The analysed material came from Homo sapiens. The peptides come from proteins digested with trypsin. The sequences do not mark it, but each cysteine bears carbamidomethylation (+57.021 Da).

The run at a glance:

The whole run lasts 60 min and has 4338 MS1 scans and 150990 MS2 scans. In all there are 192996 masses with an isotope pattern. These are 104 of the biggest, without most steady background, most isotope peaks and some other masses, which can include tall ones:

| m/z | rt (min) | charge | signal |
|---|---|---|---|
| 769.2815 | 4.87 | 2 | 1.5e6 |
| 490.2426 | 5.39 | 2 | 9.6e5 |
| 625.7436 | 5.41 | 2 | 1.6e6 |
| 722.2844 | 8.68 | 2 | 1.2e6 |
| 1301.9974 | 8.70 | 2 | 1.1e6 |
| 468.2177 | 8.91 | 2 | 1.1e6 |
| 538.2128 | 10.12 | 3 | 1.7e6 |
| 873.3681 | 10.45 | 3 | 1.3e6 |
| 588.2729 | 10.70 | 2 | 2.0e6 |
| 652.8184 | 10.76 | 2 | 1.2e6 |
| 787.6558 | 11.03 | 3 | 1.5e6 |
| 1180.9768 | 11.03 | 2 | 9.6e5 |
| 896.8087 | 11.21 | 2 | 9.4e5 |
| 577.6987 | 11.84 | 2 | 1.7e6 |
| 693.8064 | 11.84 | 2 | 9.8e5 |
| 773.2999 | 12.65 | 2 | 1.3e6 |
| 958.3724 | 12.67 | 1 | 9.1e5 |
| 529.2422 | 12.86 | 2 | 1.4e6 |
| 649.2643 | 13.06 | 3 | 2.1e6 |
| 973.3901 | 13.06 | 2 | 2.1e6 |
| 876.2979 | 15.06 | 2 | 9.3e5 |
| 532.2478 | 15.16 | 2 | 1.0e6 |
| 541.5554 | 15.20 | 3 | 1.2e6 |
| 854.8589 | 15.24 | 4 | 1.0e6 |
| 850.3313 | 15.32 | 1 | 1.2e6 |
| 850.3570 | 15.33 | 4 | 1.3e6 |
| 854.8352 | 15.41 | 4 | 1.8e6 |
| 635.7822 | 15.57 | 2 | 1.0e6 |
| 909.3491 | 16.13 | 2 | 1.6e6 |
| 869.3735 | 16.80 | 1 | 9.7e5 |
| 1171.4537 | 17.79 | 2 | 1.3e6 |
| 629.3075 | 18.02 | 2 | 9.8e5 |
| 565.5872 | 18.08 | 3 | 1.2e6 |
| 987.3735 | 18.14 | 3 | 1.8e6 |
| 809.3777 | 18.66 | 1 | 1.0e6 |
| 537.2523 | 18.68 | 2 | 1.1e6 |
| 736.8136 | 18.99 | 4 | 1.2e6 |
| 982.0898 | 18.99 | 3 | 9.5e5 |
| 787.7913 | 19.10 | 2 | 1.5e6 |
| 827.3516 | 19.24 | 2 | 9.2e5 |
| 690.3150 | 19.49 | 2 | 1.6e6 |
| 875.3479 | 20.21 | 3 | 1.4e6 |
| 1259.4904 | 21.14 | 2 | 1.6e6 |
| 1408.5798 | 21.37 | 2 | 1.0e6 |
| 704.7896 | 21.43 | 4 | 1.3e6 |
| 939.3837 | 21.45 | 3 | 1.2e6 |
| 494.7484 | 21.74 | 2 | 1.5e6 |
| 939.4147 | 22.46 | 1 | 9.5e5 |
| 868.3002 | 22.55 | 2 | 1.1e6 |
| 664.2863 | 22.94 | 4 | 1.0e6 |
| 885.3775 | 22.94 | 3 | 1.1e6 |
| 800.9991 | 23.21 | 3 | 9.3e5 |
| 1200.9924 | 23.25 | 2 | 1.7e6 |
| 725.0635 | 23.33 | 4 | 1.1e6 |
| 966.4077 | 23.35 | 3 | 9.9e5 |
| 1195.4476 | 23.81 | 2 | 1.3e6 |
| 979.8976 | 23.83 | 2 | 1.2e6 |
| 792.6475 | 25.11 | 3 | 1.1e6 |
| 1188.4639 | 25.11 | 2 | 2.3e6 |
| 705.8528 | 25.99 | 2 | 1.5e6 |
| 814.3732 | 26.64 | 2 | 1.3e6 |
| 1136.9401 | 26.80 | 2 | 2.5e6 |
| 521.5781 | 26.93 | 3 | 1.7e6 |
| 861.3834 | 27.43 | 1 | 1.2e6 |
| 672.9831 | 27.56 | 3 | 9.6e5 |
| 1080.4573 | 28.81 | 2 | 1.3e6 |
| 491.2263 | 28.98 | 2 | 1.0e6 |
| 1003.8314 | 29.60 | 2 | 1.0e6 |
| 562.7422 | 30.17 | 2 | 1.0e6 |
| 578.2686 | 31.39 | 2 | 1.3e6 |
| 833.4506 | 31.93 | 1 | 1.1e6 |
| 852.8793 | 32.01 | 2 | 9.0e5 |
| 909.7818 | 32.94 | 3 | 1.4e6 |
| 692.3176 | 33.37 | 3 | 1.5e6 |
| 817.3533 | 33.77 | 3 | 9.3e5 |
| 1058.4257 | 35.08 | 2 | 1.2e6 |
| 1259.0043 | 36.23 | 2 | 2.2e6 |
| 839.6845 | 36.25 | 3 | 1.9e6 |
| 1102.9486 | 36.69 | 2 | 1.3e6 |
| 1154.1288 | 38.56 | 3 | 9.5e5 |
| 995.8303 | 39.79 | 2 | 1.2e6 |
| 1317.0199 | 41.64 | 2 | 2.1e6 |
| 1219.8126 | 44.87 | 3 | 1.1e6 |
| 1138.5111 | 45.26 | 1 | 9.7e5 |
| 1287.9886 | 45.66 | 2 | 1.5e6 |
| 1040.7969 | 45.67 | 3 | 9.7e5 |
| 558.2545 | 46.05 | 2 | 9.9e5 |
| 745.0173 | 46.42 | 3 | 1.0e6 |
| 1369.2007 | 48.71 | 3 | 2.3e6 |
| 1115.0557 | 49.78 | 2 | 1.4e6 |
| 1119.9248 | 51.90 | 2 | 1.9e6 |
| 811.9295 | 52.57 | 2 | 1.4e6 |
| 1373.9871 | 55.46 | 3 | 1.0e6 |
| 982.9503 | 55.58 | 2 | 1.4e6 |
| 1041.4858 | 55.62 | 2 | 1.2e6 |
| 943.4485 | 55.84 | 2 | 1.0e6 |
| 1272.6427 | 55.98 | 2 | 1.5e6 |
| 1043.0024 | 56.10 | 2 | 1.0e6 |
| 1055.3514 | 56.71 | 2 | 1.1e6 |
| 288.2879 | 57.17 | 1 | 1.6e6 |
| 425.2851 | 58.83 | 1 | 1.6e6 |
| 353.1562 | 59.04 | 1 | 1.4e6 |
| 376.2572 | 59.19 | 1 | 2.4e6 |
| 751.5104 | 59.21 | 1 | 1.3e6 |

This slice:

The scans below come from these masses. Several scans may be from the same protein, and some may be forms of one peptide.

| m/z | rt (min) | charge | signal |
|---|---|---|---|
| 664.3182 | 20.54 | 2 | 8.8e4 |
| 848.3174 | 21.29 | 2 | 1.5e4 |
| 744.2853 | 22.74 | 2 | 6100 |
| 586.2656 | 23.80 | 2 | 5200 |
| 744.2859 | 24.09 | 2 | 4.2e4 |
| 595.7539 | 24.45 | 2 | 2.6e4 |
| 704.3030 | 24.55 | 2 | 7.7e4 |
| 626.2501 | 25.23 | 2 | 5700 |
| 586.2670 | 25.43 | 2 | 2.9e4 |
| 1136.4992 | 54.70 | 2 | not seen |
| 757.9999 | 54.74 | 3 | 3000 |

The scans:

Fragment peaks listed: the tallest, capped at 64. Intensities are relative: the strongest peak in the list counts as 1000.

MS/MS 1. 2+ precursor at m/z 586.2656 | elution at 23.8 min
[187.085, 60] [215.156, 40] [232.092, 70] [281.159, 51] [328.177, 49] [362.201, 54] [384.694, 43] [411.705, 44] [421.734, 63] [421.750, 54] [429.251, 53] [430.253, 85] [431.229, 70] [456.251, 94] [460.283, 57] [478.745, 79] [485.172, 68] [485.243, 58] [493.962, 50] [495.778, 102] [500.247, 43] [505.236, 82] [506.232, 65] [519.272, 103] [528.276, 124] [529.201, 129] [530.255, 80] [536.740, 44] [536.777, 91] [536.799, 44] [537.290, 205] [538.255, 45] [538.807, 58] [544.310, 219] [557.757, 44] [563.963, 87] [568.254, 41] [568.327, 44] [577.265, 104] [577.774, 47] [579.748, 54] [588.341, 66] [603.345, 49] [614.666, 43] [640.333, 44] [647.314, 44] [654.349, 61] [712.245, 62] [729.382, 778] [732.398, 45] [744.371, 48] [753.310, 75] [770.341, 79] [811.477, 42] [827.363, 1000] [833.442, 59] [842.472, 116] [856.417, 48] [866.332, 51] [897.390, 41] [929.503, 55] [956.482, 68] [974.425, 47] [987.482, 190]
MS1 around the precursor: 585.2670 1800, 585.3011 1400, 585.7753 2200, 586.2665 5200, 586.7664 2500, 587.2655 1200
Suggested sequence: GSSLGQIS[+79.9663]GASK
Estimated confidence: fairly confident
Not ruled out: GSSLGQISGAS[+79.9663]K - doubtful
From: Sodium channel protein type 7 subunit alpha (SCN7A, Q01118)
Marked peaks for the leading candidate:
| m/z | ion |
|---|---|
| 827.363 | y8 |
| 729.382 | y8-H3PO4 |
| 544.310 | y6-H3PO4 |
| 529.201 | y5 |
| 842.472 | y9-H3PO4 |
| 577.265 | parent-H2O²⁺ |
| 505.236 | y10-H2O²⁺ |
| 530.255 | b6 |
| 770.341 | y7 |
| 753.310 | y7-NH3 |
| 232.092 | b3 |
| 431.229 | y5-H3PO4 |
| 421.734 | y9-H3PO4²⁺ |
| 929.503 | y10-H3PO4 |
| 362.201 | y4 |
| 557.757 | y11²⁺ |

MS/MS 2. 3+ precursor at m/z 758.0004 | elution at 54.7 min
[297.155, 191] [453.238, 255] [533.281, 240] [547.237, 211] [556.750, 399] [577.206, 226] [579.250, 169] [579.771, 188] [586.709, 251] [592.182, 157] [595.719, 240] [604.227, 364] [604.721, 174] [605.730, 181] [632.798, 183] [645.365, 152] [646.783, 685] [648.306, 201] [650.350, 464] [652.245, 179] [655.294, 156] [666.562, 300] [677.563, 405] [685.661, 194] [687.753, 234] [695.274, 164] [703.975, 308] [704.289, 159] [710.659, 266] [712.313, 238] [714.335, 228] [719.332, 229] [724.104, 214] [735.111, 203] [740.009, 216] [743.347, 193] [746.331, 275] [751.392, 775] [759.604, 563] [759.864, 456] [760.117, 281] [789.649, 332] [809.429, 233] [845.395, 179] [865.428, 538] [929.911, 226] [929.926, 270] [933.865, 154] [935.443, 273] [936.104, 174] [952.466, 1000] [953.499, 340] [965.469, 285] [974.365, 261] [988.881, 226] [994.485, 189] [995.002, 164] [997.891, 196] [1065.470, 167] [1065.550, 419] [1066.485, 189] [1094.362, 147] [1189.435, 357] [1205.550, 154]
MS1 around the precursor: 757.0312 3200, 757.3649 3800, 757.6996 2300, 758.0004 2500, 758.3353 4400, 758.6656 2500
Suggested sequence: EDIS[+79.9663]DHTLSELSNTQDFLK
Estimated confidence: tentative
Not ruled out: EDISDHT[+79.9663]LSELSNTQDFLK - doubtful; EDISDHTLS[+79.9663]ELSNTQDFLK - doubtful
From: Sodium channel protein type 7 subunit alpha (SCN7A, Q01118)
Marked peaks for the leading candidate:
| m/z | ion |
|---|---|
| 952.466 | y8 |
| 751.392 | y6 |
| 865.428 | y7 |
| 650.350 | y5 |
| 1065.550 | y9 |
| 604.227 | b10²⁺ |
| 1189.435 | b10-H2O |
| 965.469 | y17-H3PO4²⁺ |
| 935.443 | y8-NH3 |
| 533.281 | y9²⁺ |
| 712.313 | b13-H3PO4²⁺ |
| 997.891 | b17-H2O²⁺ |
| 632.798 | y11-NH3²⁺ |
| 695.274 | b12-H2O²⁺ |
| 704.289 | b12²⁺ |
| 655.294 | b12-H3PO4²⁺ |

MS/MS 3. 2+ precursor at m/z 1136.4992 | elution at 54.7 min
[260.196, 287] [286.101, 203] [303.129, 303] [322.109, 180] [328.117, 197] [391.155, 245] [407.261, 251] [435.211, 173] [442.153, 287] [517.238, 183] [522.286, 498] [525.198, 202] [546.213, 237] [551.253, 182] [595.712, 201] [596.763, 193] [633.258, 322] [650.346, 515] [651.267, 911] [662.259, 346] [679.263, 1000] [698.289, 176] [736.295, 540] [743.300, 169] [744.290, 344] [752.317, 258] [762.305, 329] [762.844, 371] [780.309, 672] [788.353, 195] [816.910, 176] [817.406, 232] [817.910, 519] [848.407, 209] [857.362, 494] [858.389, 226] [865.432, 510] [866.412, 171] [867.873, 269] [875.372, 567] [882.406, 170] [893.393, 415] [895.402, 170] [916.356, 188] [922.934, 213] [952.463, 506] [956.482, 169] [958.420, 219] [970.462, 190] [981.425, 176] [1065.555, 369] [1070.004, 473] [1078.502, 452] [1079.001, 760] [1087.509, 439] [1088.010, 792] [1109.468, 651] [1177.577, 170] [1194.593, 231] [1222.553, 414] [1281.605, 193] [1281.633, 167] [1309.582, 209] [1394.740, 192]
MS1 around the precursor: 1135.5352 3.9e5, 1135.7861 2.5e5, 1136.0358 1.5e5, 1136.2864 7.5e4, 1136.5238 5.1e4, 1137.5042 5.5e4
Suggested sequence: EDIS[+79.9663]DHTLSELSNTQDFLK
Estimated confidence: fairly confident
Not ruled out: EDISDHT[+79.9663]LSELSNTQDFLK - doubtful
From: Sodium channel protein type 7 subunit alpha (SCN7A, Q01118)
Marked peaks for the leading candidate:
| m/z | ion |
|---|---|
| 679.263 | b6-H3PO4 |
| 1088.010 | parent-H3PO4²⁺ M+1 |
| 780.309 | b7-H3PO4 |
| 1109.468 | b10-H3PO4 |
| 650.346 | y5 |
| 865.432 | y7 |
| 952.463 | y8 |
| 522.286 | y4 |
| 1087.509 | parent-H3PO4²⁺ |
| 893.393 | b8-H3PO4 |
| 1222.553 | b11-H3PO4 |
| 762.844 | b14-H3PO4²⁺ |
| 1065.555 | y9 |
| 303.129 | internal-SNT |
| 260.196 | y2 |
| 752.317 | b13-H2O²⁺ |
| 407.261 | y3 |
| 817.406 | y14²⁺ M+1 |
| 1194.593 | y10 |
| 848.407 | y7-NH3 |
| 1309.582 | b12-H3PO4 |
| 1394.740 | y12 |
| 816.910 | y14²⁺ |
| 1177.577 | y10-NH3 |
| 1281.633 | y11 |

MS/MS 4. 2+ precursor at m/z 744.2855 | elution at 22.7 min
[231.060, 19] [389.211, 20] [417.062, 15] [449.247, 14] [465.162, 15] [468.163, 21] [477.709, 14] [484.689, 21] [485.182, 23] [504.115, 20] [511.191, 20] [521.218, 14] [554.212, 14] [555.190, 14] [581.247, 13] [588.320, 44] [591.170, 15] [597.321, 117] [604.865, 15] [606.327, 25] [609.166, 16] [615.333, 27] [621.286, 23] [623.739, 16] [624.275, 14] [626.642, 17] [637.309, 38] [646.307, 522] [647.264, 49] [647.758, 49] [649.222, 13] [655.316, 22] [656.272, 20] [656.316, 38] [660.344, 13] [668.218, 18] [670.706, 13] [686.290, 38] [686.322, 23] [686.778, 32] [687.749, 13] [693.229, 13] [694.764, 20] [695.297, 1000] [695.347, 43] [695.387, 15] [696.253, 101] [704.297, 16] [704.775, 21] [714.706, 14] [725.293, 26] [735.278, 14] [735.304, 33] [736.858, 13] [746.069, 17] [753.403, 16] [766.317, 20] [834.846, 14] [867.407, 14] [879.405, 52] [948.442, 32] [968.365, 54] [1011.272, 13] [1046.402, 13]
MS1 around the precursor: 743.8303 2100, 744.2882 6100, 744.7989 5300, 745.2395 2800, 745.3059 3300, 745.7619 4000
Suggested sequence: RGSS[+79.9663]LGQIS[+79.9663]GAS[+79.9663]K
Estimated confidence: doubtful
Not ruled out: RGS[+79.9663]SLGQIS[+79.9663]GAS[+79.9663]K - doubtful
From: Sodium channel protein type 7 subunit alpha (SCN7A, Q01118), if the peptide is right
Marked peaks for the leading candidate:
| m/z | ion |
|---|---|
| 695.297 | parent-H3PO4²⁺ |
| 879.405 | b8 |
| 948.442 | b9-H3PO4 |
| 468.163 | b4 |
| 766.317 | b7 |
| 511.191 | y5-H3PO4 |
| 609.166 | y5 |
| 735.278 | parent-H2O²⁺ |
| 624.275 | y6-H3PO4 |
| 581.247 | b5 |
| 1046.402 | b9 |

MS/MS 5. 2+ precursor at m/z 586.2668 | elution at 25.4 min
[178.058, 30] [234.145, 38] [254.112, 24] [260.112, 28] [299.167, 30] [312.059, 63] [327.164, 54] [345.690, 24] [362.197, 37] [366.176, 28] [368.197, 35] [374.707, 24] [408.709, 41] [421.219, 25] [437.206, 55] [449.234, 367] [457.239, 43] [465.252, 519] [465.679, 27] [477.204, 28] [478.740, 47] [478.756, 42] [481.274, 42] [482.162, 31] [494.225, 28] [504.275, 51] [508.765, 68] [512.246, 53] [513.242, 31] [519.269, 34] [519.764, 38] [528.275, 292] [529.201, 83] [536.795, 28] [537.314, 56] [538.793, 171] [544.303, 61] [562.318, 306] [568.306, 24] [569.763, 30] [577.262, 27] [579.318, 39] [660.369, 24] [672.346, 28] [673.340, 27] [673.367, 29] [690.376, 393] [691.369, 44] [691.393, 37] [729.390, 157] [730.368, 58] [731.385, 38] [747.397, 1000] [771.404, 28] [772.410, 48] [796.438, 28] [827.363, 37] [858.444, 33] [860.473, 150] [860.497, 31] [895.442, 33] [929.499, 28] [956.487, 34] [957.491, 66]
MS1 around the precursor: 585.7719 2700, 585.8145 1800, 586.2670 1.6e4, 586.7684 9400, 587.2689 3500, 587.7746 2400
Suggested sequence: GSS[+79.9663]LGQISGASK
Estimated confidence: fairly confident
Not ruled out: GS[+79.9663]SLGQISGASK - doubtful
From: Sodium channel protein type 7 subunit alpha (SCN7A, Q01118)
Marked peaks for the leading candidate:
| m/z | ion |
|---|---|
| 747.397 | y8 |
| 465.252 | y10-H3PO4²⁺ |
| 690.376 | y7 |
| 449.234 | y5 |
| 562.318 | y6 |
| 729.390 | y8-H2O |
| 860.473 | y9 |
| 508.765 | y11-H3PO4²⁺ |
| 312.059 | b3 |
| 544.303 | y6-H2O |
| 730.368 | y8-NH3 |
| 327.164 | b4-H3PO4 |
| 512.246 | b6-H3PO4 |
| 234.145 | y2 |
| 362.197 | y4 |
| 482.162 | b5 |
| 929.499 | y10-H3PO4 |
| 577.262 | parent-H2O²⁺ |
| 673.340 | y7-NH3 |
| 345.690 | y7²⁺ |

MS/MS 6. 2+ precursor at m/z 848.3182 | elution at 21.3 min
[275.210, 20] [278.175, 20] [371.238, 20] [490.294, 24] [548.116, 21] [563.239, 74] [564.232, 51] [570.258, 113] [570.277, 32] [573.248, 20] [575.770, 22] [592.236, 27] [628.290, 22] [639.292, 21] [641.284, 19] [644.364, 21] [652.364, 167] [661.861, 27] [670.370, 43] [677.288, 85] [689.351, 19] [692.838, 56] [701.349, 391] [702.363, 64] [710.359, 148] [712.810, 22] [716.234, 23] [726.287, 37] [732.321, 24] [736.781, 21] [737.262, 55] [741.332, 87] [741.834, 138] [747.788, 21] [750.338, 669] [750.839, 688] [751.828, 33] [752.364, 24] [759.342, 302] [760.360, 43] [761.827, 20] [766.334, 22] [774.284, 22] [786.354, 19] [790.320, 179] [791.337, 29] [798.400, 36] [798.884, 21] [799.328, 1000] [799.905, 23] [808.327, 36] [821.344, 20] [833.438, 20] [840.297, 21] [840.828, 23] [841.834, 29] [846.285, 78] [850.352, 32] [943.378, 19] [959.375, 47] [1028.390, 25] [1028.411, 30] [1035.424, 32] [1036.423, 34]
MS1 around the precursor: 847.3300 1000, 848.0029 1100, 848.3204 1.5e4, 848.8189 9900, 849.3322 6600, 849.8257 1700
Suggested sequence: RGS[+79.9663]S[+79.9663]LGQIS[+79.9663]GAS[+79.9663]KK
Estimated confidence: leaning
From: Sodium channel protein type 7 subunit alpha (SCN7A, Q01118), if the peptide is right
Marked peaks:
| m/z | ion |
|---|---|
| 799.328 | parent-H3PO4²⁺ |
| 570.258 | y5 |
| 846.285 | b7 |
| 563.239 | b5-H3PO4 |
| 737.262 | y6 |
| 959.375 | b8 |
| 726.287 | b13-H3PO4²⁺ |
| 1036.423 | y9 M+1 |
| 850.352 | y7 |
| 1035.424 | y9 |
| 1028.390 | b9-H3PO4 |
| 752.364 | y7-H3PO4 |
| 639.292 | y6-H3PO4 |
| 548.116 | b4 |
| 275.210 | y2 |

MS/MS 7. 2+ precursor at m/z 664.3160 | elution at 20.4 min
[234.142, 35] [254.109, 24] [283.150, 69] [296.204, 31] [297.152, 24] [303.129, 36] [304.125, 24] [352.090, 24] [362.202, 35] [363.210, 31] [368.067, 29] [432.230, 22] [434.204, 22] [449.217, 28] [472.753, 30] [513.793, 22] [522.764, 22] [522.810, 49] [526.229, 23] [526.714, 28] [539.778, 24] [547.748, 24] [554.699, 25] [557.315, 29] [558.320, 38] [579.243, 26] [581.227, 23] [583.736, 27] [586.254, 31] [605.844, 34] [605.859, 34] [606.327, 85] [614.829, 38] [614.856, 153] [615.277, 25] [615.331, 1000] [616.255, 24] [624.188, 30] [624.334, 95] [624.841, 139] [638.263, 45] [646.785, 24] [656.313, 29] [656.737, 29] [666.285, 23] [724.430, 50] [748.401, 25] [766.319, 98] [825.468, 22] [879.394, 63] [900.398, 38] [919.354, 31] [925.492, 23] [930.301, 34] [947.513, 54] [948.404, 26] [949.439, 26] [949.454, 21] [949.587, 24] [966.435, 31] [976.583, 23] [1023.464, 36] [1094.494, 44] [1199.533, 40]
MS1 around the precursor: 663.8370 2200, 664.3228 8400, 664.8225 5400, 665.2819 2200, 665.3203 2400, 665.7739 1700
Compared with scan 5, the neutral mass is about 156.10 Da heavier. The peaks in common include scan 5's y2 and y4. Moved by the same mass: scan 5's b5 to 638.263 (b6 here).
Suggested sequence: RGS[+79.9663]SLGQISGASK
Estimated confidence: fairly confident
From: Sodium channel protein type 7 subunit alpha (SCN7A, Q01118)
Marked peaks:
| m/z | ion |
|---|---|
| 615.331 | parent-H3PO4²⁺ |
| 766.319 | b7 |
| 283.150 | b3-H3PO4 |
| 879.394 | b8 |
| 947.513 | y10 |
| 638.263 | b6 |
| 1094.494 | b11 |
| 303.129 | internal-SGAS |
| 1023.464 | b10 |
| 362.202 | y4 |
| 234.142 | y2 |
| 966.435 | b9 |
| 547.748 | b11²⁺ |
| 925.492 | b10-H3PO4 |

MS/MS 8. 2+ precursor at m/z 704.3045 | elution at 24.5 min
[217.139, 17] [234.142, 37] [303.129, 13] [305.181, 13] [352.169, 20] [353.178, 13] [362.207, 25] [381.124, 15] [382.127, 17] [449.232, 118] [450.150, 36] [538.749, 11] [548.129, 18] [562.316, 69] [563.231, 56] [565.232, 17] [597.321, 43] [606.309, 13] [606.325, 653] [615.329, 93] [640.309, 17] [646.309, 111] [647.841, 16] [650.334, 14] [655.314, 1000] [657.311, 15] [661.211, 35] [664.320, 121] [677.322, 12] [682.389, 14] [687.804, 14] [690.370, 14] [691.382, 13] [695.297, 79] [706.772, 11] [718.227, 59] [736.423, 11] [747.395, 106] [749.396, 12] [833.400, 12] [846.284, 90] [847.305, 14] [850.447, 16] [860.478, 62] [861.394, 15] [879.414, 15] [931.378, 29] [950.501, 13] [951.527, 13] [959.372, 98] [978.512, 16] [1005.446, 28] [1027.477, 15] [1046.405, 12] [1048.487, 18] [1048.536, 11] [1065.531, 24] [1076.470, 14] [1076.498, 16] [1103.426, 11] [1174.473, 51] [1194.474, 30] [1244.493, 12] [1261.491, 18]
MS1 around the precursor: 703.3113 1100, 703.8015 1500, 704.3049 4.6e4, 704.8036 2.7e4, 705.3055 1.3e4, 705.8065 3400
Compared with scan 7, this peptide measures about 79.98 Da heavier. The peaks in common include scan 7's y2 and y4. Moved by the same mass: scan 7's b6 to 718.227, b7 to 846.284, b8 to 959.372, b9 to 1046.405, b10 to 1103.426.
Suggested sequence: RGS[+79.9663]S[+79.9663]LGQISGASK
Estimated confidence: confident
From: Sodium channel protein type 7 subunit alpha (SCN7A, Q01118)
Marked peaks:
| m/z | ion |
|---|---|
| 655.314 | parent-H3PO4²⁺ |
| 449.232 | y5 |
| 747.395 | y8 |
| 959.372 | b8 |
| 846.284 | b7 |
| 695.297 | parent-H2O²⁺ |
| 562.316 | y6 |
| 860.478 | y9 |
| 718.227 | b6 |
| 563.231 | b5-H3PO4 |
| 1174.473 | b11 |
| 234.142 | y2 |
| 450.150 | b4-H3PO4 |
| 661.211 | b5 |
| 1194.474 | y11 |
| 931.378 | a8 |
| 1005.446 | b10-H3PO4 |
| 362.207 | y4 |
| 548.129 | b4 |
| 1261.491 | b12 |
| 1076.498 | b11-H3PO4 |
| 381.124 | b3 |
| 1027.477 | y10 |
| 861.394 | b8-H3PO4 |
| 690.370 | y7 |
| 303.129 | internal-SGAS |
| 305.181 | y3 |
| 1046.405 | b9 |
| 1103.426 | b10 |
| 538.749 | b11-H3PO4²⁺ |

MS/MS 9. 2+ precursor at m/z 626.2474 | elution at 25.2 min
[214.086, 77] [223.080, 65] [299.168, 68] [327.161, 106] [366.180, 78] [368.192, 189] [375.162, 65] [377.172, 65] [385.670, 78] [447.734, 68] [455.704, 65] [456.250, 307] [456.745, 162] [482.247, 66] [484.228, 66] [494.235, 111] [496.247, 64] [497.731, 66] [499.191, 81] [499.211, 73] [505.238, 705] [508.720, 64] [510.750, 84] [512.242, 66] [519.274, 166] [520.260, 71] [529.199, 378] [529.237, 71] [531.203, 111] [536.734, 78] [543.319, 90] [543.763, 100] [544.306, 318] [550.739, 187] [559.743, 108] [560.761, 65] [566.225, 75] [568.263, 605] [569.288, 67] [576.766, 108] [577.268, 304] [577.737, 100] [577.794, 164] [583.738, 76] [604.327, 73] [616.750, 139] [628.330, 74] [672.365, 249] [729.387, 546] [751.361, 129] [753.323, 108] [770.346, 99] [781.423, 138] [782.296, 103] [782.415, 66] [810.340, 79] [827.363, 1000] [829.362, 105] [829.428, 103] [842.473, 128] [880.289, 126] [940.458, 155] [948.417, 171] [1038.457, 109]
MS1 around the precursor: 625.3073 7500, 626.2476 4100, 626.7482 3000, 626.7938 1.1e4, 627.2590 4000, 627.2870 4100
Suggested sequence: GSS[+79.9663]LGQISGAS[+79.9663]K
Estimated confidence: tentative
Not ruled out: GSS[+79.9663]LGQIS[+79.9663]GASK - doubtful; GS[+79.9663]SLGQISGAS[+79.9663]K - doubtful; GS[+79.9663]SLGQIS[+79.9663]GASK - doubtful
From: Sodium channel protein type 7 subunit alpha (SCN7A, Q01118)
Marked peaks for the leading candidate:
| m/z | ion |
|---|---|
| 827.363 | y8 |
| 505.238 | y10-H3PO4²⁺ |
| 729.387 | y8-H3PO4 |
| 529.199 | y5 |
| 544.306 | y6-H3PO4 |
| 577.268 | parent-H3PO4²⁺ |
| 672.365 | y7-H3PO4 |
| 940.458 | y9 |
| 842.473 | y9-H3PO4 |
| 753.323 | y7-NH3 |
| 327.161 | b4-H3PO4 |
| 770.346 | y7 |
| 810.340 | b8 |
| 385.670 | y7²⁺ |
| 214.086 | b3-H3PO4 |
| 512.242 | b6-H3PO4 |

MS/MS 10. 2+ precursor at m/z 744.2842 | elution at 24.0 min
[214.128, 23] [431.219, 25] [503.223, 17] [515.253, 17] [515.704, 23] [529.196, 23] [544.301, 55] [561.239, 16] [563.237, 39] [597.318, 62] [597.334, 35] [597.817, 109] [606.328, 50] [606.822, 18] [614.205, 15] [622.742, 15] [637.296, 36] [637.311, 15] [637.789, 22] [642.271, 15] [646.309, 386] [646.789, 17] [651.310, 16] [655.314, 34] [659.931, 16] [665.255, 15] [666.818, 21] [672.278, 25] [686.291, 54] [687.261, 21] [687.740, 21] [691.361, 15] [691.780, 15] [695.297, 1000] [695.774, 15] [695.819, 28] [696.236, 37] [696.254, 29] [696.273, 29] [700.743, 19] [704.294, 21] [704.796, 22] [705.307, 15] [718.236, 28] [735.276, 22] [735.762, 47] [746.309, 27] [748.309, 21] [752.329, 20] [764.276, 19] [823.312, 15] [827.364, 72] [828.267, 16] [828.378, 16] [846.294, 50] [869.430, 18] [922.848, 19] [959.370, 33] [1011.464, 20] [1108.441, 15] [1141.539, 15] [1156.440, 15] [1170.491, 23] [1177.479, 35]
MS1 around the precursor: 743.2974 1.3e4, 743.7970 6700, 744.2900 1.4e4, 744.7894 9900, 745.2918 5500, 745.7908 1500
Relative to scan 8, the neutral mass is about 79.96 Da heavier. Shared peaks include that scan's b6, b7 and b8. Moved by the same mass: that scan's y5 to 529.196, y8 to 827.364.
Suggested sequence: RGS[+79.9663]S[+79.9663]LGQIS[+79.9663]GASK
Estimated confidence: tentative
Not ruled out: RGS[+79.9663]S[+79.9663]LGQISGAS[+79.9663]K - doubtful
From: Sodium channel protein type 7 subunit alpha (SCN7A, Q01118)
Marked peaks for the leading candidate:
| m/z | ion |
|---|---|
| 695.297 | parent-H3PO4²⁺ |
| 827.364 | y8 |
| 544.301 | y6-H3PO4 |
| 846.294 | b7 |
| 735.762 | parent-NH3²⁺ |
| 563.237 | b5-H3PO4 |
| 959.370 | b8 |
| 718.236 | b6 |
| 431.219 | y5-H3PO4 |
| 529.196 | y5 |
| 214.128 | b2 |
| 735.276 | parent-H2O²⁺ |
| 748.309 | b7-H3PO4 |
| 752.329 | y7-H2O |
| 828.267 | b7-H2O |
| 1156.440 | b11-H3PO4 |

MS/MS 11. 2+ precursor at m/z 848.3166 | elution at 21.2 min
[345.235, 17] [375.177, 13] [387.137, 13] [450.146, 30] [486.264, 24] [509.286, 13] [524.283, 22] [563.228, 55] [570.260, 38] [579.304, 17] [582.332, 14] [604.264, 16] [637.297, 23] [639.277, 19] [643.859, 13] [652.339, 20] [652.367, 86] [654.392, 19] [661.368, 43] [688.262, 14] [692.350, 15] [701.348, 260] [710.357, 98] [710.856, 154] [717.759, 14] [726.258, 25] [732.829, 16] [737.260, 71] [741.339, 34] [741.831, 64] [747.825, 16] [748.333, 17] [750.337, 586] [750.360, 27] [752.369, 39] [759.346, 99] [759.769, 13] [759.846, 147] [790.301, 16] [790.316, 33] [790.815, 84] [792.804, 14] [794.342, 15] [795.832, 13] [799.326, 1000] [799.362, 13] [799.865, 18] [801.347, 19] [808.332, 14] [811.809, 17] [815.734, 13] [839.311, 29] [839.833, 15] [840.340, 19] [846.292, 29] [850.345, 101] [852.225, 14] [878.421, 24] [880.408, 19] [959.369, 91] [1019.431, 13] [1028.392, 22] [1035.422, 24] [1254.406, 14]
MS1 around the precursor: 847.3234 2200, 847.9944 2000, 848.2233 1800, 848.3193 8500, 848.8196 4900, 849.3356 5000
Compared with scan 8, this peptide measures about 288.02 Da heavier. Shared peaks include that scan's b7 and b8. Moved by the same mass: that scan's y5 to 737.260 (y6 here), y6 to 850.345 (y7 here), y8 to 1035.422 (y9 here).
Suggested sequence: RGS[+79.9663]S[+79.9663]LGQIS[+79.9663]GAS[+79.9663]KK
Estimated confidence: leaning
From: Sodium channel protein type 7 subunit alpha (SCN7A, Q01118), if the peptide is right
Marked peaks:
| m/z | ion |
|---|---|
| 799.326 | parent-H3PO4²⁺ |
| 850.345 | y7 |
| 959.369 | b8 |
| 737.260 | y6 |
| 563.228 | b5-H3PO4 |
| 752.369 | y7-H3PO4 |
| 570.260 | y5 |
| 450.146 | b4-H3PO4 |
| 846.292 | b7 |
| 839.311 | parent-H2O²⁺ |
| 1035.422 | y9 |
| 1028.392 | b9-H3PO4 |
| 639.277 | y6-H3PO4 |

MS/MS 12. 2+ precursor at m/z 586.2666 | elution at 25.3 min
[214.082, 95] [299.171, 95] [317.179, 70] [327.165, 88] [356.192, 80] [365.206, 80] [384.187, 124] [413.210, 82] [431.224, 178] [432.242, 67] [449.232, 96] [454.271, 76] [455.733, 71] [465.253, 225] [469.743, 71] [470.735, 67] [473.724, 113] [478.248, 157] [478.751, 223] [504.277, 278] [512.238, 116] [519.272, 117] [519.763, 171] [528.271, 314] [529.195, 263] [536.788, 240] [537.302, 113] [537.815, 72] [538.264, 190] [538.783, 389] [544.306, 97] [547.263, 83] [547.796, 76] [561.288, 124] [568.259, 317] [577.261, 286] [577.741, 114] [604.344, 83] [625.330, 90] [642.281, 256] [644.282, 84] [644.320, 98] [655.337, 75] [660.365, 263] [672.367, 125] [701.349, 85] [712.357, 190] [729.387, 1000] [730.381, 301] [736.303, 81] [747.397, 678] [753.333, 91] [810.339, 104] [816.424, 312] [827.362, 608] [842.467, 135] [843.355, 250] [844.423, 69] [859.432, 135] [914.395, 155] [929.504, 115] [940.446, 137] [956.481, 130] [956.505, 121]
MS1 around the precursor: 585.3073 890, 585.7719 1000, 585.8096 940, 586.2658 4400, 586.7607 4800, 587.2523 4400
Suggested sequence: GSSLGQISGAS[+79.9663]K
Estimated confidence: fairly confident
Not ruled out: GSSLGQIS[+79.9663]GASK - doubtful
From: Sodium channel protein type 7 subunit alpha (SCN7A, Q01118)
Marked peaks for the leading candidate:
| m/z | ion |
|---|---|
| 729.387 | y8-H3PO4 |
| 827.362 | y8 |
| 730.381 | b8 |
| 577.261 | parent-H2O²⁺ |
| 529.195 | y5 |
| 642.281 | y6 |
| 465.253 | y10-H3PO4²⁺ |
| 712.357 | b8-H2O |
| 431.224 | y5-H3PO4 |
| 940.446 | y9 |
| 842.467 | y9-H3PO4 |
| 672.367 | y7-H3PO4 |
| 384.187 | b5-H2O |
| 512.238 | b6-H2O |
| 929.504 | y10-H3PO4 |
| 810.339 | y8-NH3 |
| 544.306 | y6-H3PO4 |
| 214.082 | b3-H2O |
| 299.171 | internal-LGQ |
| 625.330 | b7-H2O |
| 327.165 | b4-H2O |
| 470.735 | y9²⁺ |

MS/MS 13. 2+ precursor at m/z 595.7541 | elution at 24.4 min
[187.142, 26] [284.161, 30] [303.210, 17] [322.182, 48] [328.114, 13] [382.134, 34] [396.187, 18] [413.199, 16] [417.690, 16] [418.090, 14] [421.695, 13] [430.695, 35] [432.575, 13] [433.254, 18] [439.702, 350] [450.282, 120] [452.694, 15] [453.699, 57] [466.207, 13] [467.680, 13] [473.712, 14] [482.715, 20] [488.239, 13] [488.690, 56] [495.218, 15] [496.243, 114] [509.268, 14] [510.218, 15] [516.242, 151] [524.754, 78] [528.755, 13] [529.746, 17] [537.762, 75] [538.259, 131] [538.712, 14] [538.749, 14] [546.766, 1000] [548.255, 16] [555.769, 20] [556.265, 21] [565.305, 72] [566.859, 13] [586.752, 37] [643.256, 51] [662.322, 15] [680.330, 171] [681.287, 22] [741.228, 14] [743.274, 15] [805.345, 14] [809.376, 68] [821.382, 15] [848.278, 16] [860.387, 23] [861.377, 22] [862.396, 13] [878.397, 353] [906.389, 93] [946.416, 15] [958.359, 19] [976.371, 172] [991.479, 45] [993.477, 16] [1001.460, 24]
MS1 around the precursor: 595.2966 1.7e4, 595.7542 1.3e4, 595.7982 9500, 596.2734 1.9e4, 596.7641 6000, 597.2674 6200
Suggested sequence: TLS[+79.9663]EDDFRK
Estimated confidence: confident
From: Sodium channel protein type 7 subunit alpha (SCN7A, Q01118)
Marked peaks:
| m/z | ion |
|---|---|
| 546.766 | parent-H3PO4²⁺ |
| 878.397 | y7-H3PO4 |
| 439.702 | y7-H3PO4²⁺ |
| 976.371 | y7 |
| 680.330 | y5 |
| 450.282 | y3 |
| 496.243 | y8-H3PO4²⁺ |
| 565.305 | y4 |
| 809.376 | y6 |
| 488.690 | y7²⁺ |
| 643.256 | b6-H3PO4 |
| 991.479 | y8-H3PO4 |
| 586.752 | parent-H2O²⁺ |
| 382.134 | b3 |
| 284.161 | b3-H3PO4 |
| 187.142 | a2 |
| 958.359 | y7-H2O |
| 433.254 | y3-NH3 |
| 396.187 | y6-H2O²⁺ |
| 303.210 | y2 |
| 413.199 | b4-H3PO4 |
| 662.322 | y5-H2O |
| 946.416 | b8-H3PO4 |
| 741.228 | b6 |
| 473.712 | b8-H3PO4²⁺ |

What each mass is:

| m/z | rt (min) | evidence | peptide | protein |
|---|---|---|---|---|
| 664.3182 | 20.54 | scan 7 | RGS[+79.9663]SLGQISGASK | SCN7A |
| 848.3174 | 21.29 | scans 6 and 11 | RGS[+79.9663]S[+79.9663]LGQIS[+79.9663]GAS[+79.9663]KK (uncertain) | SCN7A, if the peptide is right |
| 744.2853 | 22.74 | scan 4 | RGSS[+79.9663]LGQIS[+79.9663]GAS[+79.9663]K (only a guess) | SCN7A, if the peptide is right |
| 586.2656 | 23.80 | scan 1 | GSSLGQIS[+79.9663]GASK (site uncertain) | SCN7A |
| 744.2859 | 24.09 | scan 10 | RGS[+79.9663]S[+79.9663]LGQIS[+79.9663]GASK (site uncertain) | SCN7A |
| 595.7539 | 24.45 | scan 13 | TLS[+79.9663]EDDFRK | SCN7A |
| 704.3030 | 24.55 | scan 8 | RGS[+79.9663]S[+79.9663]LGQISGASK | SCN7A |
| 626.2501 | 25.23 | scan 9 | GSS[+79.9663]LGQISGAS[+79.9663]K (site uncertain) | SCN7A |
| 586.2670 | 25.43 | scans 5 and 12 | GSS[+79.9663]LGQISGASK (site uncertain) | SCN7A |
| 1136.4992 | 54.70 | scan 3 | EDIS[+79.9663]DHTLSELSNTQDFLK (site uncertain) | SCN7A |
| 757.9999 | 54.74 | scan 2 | EDIS[+79.9663]DHTLSELSNTQDFLK (site uncertain) | SCN7A |

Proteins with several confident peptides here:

- Scans 1, 2, 3, 5, 7, 8, 9, 10, 12 and 13: 4 peptides of Sodium channel protein type 7 subunit alpha (SCN7A, Q01118). These scans cover residues 788-806, 903-915 and 1509-1517 of its 1682 residues. Scans 4, 6 and 11 may belong here too.